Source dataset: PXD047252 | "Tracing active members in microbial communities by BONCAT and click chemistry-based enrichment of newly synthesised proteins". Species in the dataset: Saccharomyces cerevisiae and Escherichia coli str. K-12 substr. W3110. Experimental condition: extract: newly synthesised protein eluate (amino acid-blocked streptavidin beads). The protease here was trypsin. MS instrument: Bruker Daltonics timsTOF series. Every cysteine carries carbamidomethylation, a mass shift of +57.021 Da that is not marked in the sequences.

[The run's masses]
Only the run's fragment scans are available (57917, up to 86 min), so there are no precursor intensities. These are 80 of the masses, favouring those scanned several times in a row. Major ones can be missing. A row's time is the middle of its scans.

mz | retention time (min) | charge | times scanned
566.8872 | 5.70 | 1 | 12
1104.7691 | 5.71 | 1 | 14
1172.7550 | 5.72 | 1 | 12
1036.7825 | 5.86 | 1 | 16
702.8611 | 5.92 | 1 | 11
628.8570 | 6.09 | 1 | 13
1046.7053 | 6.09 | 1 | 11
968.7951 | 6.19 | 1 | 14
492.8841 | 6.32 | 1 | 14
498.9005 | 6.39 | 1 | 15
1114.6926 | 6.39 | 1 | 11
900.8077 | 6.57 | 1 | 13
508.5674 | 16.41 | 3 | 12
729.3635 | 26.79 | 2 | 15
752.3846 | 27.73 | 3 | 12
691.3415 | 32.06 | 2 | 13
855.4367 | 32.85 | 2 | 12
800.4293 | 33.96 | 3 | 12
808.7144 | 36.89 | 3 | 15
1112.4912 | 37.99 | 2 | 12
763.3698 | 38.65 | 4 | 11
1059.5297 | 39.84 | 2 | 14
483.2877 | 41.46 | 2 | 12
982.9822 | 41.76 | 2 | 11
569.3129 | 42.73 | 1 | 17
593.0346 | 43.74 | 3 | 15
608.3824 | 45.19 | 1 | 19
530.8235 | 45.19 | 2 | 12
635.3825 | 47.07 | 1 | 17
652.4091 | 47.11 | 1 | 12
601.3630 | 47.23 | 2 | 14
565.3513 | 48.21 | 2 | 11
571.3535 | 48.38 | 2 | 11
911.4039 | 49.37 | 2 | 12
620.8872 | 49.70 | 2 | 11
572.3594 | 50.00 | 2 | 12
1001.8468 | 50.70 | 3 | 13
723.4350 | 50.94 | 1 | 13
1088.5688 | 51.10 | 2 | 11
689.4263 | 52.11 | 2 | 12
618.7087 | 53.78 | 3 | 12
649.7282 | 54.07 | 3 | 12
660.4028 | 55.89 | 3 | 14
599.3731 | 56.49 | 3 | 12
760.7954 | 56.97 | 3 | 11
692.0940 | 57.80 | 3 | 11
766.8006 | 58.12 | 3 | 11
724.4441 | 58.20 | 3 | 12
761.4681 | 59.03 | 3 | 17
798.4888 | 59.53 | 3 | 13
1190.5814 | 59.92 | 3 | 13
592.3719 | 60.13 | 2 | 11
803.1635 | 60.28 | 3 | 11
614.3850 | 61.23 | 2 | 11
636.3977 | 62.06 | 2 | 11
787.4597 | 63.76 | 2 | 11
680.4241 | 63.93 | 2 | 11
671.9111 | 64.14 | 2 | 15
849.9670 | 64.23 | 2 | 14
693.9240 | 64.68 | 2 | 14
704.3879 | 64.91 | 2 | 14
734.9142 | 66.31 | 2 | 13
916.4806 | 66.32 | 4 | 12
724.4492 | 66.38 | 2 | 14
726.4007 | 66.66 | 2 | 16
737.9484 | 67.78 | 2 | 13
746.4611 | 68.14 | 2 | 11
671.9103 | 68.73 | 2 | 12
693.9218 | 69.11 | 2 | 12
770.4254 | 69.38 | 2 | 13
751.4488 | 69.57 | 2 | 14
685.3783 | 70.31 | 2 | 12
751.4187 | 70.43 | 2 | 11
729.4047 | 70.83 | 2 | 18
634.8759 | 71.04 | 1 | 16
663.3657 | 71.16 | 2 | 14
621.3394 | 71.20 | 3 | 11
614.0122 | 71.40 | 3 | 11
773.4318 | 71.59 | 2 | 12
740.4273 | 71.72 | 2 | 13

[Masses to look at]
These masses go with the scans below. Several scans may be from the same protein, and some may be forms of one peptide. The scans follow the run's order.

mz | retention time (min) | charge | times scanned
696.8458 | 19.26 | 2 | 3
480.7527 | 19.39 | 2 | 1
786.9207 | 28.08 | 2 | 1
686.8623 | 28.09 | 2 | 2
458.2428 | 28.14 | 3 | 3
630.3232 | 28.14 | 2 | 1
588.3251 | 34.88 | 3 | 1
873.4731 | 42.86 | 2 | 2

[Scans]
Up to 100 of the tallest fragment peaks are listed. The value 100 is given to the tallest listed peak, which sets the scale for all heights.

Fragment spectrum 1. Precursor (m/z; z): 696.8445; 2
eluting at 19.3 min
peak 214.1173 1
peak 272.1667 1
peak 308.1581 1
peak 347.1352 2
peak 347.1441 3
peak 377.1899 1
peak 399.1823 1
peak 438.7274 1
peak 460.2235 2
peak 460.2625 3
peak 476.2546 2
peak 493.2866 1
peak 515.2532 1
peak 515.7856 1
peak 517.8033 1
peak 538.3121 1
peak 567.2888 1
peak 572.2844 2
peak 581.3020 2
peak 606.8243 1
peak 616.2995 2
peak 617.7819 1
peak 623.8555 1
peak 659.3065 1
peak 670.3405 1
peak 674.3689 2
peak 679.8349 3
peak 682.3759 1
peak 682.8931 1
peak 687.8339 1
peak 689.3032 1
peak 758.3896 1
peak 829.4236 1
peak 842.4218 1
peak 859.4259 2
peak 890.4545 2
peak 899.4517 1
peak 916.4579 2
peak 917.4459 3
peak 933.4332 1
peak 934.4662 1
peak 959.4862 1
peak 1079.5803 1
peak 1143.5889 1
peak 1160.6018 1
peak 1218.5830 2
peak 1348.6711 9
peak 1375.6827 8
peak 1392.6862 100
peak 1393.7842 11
Suggested sequence: TMNLGTVSEERR
P(correct): 90%
Other possibilities: none in contention
From: Aerobic respiration control protein ArcA (arcA, P0A9Q3)
Fragment assignments:
460.2625,y3
438.7274,y7²⁺
1160.6018,y10
347.1352,b3
460.2235,b4
933.4332,b9
1218.5830,b11
572.2844,y4-NH3
659.3065,y5-NH3
758.3896,y6-NH3
859.4259,y7-NH3
916.4579,y8-NH3
1143.5889,y10-NH3
687.8339,precursor-H2O²⁺
1392.6862,precursor

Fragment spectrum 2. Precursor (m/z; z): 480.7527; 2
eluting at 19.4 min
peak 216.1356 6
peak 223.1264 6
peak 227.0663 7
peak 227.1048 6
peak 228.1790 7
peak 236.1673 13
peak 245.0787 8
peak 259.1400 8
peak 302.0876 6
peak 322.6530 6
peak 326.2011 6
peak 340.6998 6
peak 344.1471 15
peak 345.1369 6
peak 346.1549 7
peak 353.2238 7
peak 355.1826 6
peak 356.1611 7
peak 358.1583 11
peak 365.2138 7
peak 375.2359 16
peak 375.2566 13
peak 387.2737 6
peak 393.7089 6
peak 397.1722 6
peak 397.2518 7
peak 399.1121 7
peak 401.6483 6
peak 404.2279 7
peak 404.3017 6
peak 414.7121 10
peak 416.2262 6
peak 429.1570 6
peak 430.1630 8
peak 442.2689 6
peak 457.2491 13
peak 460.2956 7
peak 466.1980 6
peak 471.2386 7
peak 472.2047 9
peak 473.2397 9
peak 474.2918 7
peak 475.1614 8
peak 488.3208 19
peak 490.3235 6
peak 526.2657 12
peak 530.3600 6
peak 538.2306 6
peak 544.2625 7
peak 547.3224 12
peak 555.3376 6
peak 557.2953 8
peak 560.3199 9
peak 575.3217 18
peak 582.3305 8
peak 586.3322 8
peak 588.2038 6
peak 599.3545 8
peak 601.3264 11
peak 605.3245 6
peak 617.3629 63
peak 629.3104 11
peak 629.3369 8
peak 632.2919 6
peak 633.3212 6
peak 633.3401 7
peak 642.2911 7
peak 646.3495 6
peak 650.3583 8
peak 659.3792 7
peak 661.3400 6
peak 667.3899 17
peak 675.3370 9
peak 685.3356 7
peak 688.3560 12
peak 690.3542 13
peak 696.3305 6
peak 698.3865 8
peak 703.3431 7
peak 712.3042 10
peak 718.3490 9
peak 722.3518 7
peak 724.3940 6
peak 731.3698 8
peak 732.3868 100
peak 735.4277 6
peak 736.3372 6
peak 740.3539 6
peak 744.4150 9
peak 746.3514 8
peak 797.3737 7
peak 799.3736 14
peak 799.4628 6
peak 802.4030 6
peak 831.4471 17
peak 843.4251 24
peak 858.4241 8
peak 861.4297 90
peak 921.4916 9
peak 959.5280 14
Suggested sequence: VEDELVTR
P(correct): 99%
Other possibilities: none in contention
From: Aerobic respiration control protein ArcA (arcA, P0A9Q3)
Fragment assignments:
375.2359,y3
488.3208,y4
617.3629,y5
732.3868,y6
861.4297,y7
344.1471,b3
685.3356,b6
259.1400,y2-NH3
599.3545,y5-H2O
843.4251,y7-H2O

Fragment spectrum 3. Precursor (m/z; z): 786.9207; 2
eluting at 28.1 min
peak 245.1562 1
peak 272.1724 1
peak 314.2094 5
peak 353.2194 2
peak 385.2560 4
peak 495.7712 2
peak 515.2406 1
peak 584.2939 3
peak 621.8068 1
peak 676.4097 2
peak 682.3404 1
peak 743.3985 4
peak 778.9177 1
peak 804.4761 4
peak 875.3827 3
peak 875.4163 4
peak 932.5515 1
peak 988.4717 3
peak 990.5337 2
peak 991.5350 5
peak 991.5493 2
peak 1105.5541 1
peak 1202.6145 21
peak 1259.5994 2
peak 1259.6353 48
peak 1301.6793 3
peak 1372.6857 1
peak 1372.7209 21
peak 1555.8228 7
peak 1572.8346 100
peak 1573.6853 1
Suggested sequence: SLIGPDGEQYKLPR
P(correct): 99%
Other possibilities: none in contention
From: Aerobic respiration control protein ArcA (arcA, P0A9Q3)
Fragment assignments:
272.1724,y2
385.2560,y3
676.4097,y5
804.4761,y6
990.5337,y8
495.7712,y8²⁺
1105.5541,y9
1202.6145,y10
1259.6353,y11
1372.7209,y12
743.3985,y13²⁺
314.2094,b3
1301.6793,b12
621.8068,y11-NH3²⁺
353.2194,b4-H2O
1572.8346,precursor

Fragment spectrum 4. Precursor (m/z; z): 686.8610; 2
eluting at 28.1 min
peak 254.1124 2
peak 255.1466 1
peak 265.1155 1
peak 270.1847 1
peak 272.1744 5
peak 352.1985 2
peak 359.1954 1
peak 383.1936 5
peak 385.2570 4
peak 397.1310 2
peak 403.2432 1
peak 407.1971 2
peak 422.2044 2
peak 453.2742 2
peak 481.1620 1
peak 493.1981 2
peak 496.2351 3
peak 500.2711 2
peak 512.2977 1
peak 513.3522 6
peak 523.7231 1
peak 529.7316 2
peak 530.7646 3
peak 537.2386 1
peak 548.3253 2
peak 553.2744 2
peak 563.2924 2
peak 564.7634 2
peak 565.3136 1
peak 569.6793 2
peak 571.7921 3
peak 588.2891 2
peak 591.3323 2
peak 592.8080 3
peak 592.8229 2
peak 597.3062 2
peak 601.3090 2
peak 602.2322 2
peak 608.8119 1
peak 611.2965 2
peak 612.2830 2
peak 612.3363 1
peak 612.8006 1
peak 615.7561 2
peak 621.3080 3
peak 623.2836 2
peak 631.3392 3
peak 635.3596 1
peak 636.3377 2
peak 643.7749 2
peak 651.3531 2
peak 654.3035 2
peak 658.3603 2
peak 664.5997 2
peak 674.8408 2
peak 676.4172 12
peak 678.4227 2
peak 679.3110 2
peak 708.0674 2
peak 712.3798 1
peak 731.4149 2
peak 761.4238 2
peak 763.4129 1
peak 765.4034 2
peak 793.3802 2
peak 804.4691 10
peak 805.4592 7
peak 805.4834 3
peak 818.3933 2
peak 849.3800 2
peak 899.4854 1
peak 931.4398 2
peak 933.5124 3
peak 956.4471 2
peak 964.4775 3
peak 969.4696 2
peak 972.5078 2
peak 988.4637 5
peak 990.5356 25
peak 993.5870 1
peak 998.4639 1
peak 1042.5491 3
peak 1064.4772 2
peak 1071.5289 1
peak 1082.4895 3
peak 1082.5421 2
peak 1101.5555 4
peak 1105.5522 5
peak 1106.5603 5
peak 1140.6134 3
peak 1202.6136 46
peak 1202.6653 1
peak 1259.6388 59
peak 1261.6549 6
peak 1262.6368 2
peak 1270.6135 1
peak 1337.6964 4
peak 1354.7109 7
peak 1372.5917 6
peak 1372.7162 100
Compared with scan 3, this peptide measures about 200.12 Da lighter. Shared peaks include that scan's y2, y3, y5, y6, y8, y9, y10 and y11. Shifted by that mass: scan 3's b12 to 1101.5555 (b10 here).
Suggested sequence: IGPDGEQYKLPR
P(correct): 99%
Other possibilities: none in contention
From: Aerobic respiration control protein ArcA (arcA, P0A9Q3)
Fragment assignments:
272.1744,y2
385.2570,y3
513.3522,y4
676.4172,y5
804.4691,y6
933.5124,y7
990.5356,y8
1105.5522,y9
1202.6136,y10
1259.6388,y11
383.1936,b4
988.4637,b9
1101.5555,b10
255.1466,y2-NH3
972.5078,y8-H2O
592.8080,y10-H2O²⁺
621.3080,y11-H2O²⁺
422.2044,b5-H2O
679.3110,b7-H2O
1372.7162,precursor
1106.5603,y9+i

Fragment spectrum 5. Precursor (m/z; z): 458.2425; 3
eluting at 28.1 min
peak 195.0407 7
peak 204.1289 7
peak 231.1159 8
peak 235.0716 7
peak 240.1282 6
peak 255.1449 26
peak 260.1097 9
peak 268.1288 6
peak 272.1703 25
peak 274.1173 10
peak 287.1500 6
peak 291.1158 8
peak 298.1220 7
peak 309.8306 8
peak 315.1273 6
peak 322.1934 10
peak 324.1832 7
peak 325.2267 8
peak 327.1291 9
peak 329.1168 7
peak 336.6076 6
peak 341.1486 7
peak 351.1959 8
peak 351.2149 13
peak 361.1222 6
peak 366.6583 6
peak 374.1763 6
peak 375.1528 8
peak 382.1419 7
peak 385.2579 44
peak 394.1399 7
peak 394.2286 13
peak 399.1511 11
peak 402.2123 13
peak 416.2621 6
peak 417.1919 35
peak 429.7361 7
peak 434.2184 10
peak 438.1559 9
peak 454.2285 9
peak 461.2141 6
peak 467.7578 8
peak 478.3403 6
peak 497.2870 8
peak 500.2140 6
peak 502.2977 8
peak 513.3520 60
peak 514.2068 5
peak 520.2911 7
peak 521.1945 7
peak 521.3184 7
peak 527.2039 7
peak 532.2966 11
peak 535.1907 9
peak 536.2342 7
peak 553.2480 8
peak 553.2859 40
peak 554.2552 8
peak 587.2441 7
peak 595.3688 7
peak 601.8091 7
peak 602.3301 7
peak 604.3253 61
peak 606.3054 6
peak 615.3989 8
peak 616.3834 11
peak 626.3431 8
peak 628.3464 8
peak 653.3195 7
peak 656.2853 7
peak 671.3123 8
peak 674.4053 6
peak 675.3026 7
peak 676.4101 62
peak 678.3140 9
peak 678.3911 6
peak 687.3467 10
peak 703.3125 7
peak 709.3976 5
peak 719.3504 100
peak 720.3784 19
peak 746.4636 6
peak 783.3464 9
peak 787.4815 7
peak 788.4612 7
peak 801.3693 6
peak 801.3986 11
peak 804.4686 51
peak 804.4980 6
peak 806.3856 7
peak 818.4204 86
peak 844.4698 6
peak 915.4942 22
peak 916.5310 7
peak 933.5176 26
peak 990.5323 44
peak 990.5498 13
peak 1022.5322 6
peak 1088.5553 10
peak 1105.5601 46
Same neutral mass as scan 4, at another charge and at about the same time. Shared peaks include scan 4's y2, y3, y4, y5, y6, y7, y8 and y9.
Suggested sequence: IGPDGEQYKLPR
P(correct): 99%
Other possibilities: none in contention
From: Aerobic respiration control protein ArcA (arcA, P0A9Q3)
Fragment assignments:
272.1703,y2
385.2579,y3
513.3520,y4
676.4101,y5
804.4686,y6
933.5176,y7
990.5323,y8
1105.5601,y9
553.2859,y9²⁺
601.8091,y10²⁺
255.1449,y2-NH3
394.2286,y6-NH3²⁺
915.4942,y7-H2O
315.1273,int(GEQ)
327.1291,int(GPDG)
399.1511,int(PDGE)
502.2977,int(YKLP)
527.2039,int(PDGEQ)

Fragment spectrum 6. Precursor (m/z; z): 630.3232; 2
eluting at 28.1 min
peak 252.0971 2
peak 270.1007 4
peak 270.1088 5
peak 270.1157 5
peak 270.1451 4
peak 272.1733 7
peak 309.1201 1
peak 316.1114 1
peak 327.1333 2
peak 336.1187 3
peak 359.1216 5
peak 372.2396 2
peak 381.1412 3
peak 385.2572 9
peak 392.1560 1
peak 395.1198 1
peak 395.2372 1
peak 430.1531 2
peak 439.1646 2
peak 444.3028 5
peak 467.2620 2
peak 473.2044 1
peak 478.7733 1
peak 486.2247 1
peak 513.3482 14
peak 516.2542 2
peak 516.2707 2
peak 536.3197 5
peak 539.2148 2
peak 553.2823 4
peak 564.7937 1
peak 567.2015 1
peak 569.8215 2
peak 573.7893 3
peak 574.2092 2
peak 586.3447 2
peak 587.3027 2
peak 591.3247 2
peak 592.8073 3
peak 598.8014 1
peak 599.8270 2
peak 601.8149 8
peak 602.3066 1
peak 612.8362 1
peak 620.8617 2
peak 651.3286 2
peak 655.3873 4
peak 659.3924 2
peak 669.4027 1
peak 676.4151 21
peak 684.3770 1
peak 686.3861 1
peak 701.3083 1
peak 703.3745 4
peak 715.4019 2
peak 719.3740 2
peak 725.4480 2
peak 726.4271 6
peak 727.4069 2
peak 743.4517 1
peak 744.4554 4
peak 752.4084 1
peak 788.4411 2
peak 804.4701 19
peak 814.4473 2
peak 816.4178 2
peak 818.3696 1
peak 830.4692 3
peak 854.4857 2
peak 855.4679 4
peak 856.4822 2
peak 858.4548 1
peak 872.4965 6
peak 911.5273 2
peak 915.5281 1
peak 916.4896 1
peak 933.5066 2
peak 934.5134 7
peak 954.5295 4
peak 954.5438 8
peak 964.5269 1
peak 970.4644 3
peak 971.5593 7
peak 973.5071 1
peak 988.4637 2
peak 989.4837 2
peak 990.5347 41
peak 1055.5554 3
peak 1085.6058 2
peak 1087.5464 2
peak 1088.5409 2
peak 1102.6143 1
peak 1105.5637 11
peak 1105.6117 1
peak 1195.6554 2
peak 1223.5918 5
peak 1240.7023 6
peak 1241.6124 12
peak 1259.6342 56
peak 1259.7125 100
Against scan 5, this peptide measures about 113.07 Da lighter. Recurring here: that scan's y4, y5, y6, y7, y8, y9, y9²⁺ and y10²⁺.
Suggested sequence: GPDGEQYKLPR
P(correct): 99%
Other possibilities: none in contention
From: Aerobic respiration control protein ArcA (arcA, P0A9Q3)
Fragment assignments:
272.1733,y2
385.2572,y3
513.3482,y4
676.4151,y5
804.4701,y6
933.5066,y7
467.2620,y7²⁺
990.5347,y8
1105.5637,y9
553.2823,y9²⁺
601.8149,y10²⁺
270.1088,b3
327.1333,b4
988.4637,b9
659.3924,y5-NH3
916.4896,y7-NH3
973.5071,y8-NH3
1087.5464,y9-H2O
1088.5409,y9-NH3
592.8073,y10-H2O²⁺
252.0971,b3-H2O
309.1201,b4-H2O
567.2015,b6-NH3
970.4644,b9-H2O
486.2247,b9-NH3²⁺
1259.6342,precursor

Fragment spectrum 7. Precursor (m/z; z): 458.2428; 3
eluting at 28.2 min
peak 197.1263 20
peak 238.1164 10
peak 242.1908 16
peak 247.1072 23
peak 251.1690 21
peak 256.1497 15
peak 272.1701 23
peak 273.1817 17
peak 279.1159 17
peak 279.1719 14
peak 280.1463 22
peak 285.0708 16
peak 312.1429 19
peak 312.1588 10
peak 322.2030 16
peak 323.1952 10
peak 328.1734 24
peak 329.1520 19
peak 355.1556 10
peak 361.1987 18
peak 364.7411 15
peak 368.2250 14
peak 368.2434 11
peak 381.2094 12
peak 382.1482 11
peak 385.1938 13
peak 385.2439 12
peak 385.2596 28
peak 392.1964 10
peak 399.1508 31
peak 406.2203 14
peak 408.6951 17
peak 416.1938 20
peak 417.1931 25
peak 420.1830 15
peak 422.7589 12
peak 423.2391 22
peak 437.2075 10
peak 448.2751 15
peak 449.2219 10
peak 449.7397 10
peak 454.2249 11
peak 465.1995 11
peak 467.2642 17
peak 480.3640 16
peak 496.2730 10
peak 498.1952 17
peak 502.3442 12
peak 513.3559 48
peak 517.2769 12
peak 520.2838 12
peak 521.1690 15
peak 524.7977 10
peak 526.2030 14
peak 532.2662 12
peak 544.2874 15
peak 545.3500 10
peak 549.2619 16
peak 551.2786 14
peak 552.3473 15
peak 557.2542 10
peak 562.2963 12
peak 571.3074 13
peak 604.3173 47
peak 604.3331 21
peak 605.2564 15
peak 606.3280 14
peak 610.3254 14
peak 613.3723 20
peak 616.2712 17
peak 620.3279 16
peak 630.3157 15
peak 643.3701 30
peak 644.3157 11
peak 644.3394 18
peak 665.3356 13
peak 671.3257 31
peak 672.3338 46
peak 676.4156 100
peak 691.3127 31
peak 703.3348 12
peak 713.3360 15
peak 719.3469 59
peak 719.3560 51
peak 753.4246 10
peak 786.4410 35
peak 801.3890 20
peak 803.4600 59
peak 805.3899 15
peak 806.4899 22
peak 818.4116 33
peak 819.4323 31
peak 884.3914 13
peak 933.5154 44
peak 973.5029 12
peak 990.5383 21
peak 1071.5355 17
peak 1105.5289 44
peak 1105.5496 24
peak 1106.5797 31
The same neutral mass as scan 4, at another charge and at about the same time. Recurring here: that scan's y2, y3, y4, y5, y7, y8 and y9.
Suggested sequence: IGPDGEQYKLPR
P(correct): 99%
Other possibilities: none in contention
From: Aerobic respiration control protein ArcA (arcA, P0A9Q3)
Fragment assignments:
272.1701,y2
385.2596,y3
513.3559,y4
676.4156,y5
933.5154,y7
467.2642,y7²⁺
990.5383,y8
1105.5496,y9
630.3157,y11²⁺
551.2786,b10²⁺
368.2250,y3-NH3
973.5029,y8-NH3
544.2874,y9-H2O²⁺

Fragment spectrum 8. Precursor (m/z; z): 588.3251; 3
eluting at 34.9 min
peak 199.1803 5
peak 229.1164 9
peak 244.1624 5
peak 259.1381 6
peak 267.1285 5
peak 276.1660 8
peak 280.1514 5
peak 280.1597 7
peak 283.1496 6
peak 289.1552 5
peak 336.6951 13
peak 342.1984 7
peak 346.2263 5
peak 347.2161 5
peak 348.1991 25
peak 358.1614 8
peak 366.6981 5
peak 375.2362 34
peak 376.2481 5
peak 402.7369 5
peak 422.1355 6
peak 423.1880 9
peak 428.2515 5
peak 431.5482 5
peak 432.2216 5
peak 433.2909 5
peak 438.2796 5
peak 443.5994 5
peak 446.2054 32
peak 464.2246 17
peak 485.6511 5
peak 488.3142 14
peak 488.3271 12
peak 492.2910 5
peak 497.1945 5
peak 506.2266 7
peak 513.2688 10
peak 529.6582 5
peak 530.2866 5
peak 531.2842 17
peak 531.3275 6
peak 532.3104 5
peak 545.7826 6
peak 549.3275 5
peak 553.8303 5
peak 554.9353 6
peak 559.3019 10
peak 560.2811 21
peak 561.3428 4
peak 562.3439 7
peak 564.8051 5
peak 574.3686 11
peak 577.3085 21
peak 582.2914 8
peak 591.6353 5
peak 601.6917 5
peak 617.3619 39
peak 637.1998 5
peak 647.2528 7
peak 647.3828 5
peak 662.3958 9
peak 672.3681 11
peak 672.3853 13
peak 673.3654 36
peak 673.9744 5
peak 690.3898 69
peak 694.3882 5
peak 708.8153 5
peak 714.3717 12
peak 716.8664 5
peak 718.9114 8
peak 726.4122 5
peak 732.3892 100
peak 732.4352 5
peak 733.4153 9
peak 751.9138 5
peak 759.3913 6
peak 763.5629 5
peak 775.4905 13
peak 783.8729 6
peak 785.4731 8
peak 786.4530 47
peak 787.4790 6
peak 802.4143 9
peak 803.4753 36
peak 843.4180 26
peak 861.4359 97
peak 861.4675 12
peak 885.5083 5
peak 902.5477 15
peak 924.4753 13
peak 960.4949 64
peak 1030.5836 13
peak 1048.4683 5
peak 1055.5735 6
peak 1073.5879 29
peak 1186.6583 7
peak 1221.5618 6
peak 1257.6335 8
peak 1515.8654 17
Against scan 2, the neutral mass is about 802.46 Da heavier. Shared peaks include that scan's y3, y4, y5, y6 and y7.
Suggested sequence: QTPHILIVEDELVTR
P(correct): 99%
Other possibilities: none in contention
From: Aerobic respiration control protein ArcA (arcA, P0A9Q3)
Fragment assignments:
276.1660,y2
375.2362,y3
488.3142,y4
617.3619,y5
732.3892,y6
366.6981,y6²⁺
861.4359,y7
960.4949,y8
1073.5879,y9
1186.6583,y10
718.9114,y12²⁺
464.2246,b4
577.3085,b5
289.1552,b5²⁺
690.3898,b6
803.4753,b7
902.5477,b8
259.1381,y2-NH3
714.3717,y6-H2O
843.4180,y7-H2O
1055.5735,y9-H2O
1515.8654,y13-H2O
559.3019,b5-H2O
560.2811,b5-NH3
280.1514,b5-H2O²⁺
672.3853,b6-H2O
673.3654,b6-NH3
336.6951,b6-H2O²⁺
785.4731,b7-H2O
786.4530,b7-NH3
885.5083,b8-NH3
564.8051,b10-H2O²⁺
1257.6335,b11-H2O
662.3958,a6
229.1164,int(VE)
358.1614,int(DEL)
574.3686,int(PHILI)

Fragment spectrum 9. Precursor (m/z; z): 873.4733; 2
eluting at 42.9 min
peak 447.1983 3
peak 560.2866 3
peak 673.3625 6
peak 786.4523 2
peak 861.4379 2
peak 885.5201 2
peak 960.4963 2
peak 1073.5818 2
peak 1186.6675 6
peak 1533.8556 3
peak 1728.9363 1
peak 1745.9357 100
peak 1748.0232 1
Relative to scan 8, this peptide measures about 17.02 Da lighter. Recurring here: that scan's y7, y8, y9 and y10. Moved by the same mass: scan 8's b4 to 447.1983, b5 to 560.2866, b6 to 673.3625, b7 to 786.4523, b8 to 885.5201.
Suggested sequence: (-17.03)-QTPHILIVEDELVTR
P(correct): 90%
Other possibilities: none in contention
From: Aerobic respiration control protein ArcA (arcA, P0A9Q3)
Fragment assignments:
861.4379,y7
960.4963,y8
1073.5818,y9
1186.6675,y10
1533.8556,y13
447.1983,b4
560.2866,b5
673.3625,b6
786.4523,b7
885.5201,b8
1745.9357,precursor

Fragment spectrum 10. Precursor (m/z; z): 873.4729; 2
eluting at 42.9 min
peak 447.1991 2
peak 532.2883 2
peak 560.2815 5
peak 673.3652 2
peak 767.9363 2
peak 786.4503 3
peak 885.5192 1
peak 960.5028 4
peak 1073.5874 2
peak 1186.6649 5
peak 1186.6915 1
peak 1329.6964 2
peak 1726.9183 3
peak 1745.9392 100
The same precursor as scan 9 and at about the same time. Recurring here: that scan's b4, b5, b6, b7, b8, y8, y9 and y10.
Suggested sequence: (-17.03)-QTPHILIVEDELVTR
P(correct): 90%
Other possibilities: none in contention
From: Aerobic respiration control protein ArcA (arcA, P0A9Q3)
Fragment assignments:
960.5028,y8
1073.5874,y9
1186.6649,y10
447.1991,b4
560.2815,b5
673.3652,b6
786.4503,b7
885.5192,b8
532.2883,a5
1745.9392,precursor

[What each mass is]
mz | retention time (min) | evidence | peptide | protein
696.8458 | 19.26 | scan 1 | TMNLGTVSEERR | arcA
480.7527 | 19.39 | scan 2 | VEDELVTR | arcA
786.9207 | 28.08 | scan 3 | SLIGPDGEQYKLPR | arcA
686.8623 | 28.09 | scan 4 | IGPDGEQYKLPR | arcA
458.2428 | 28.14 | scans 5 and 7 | IGPDGEQYKLPR | arcA
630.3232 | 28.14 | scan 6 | GPDGEQYKLPR | arcA
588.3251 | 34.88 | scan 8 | QTPHILIVEDELVTR | arcA
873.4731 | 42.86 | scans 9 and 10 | (-17.03)-QTPHILIVEDELVTR | arcA

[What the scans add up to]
- Scans 1, 2, 3, 4, 5, 6, 7, 8, 9 and 10: 6 peptides of Aerobic respiration control protein ArcA (arcA, P0A9Q3). These scans cover residues 2-16, 121-132 and 150-163 of its 238 residues.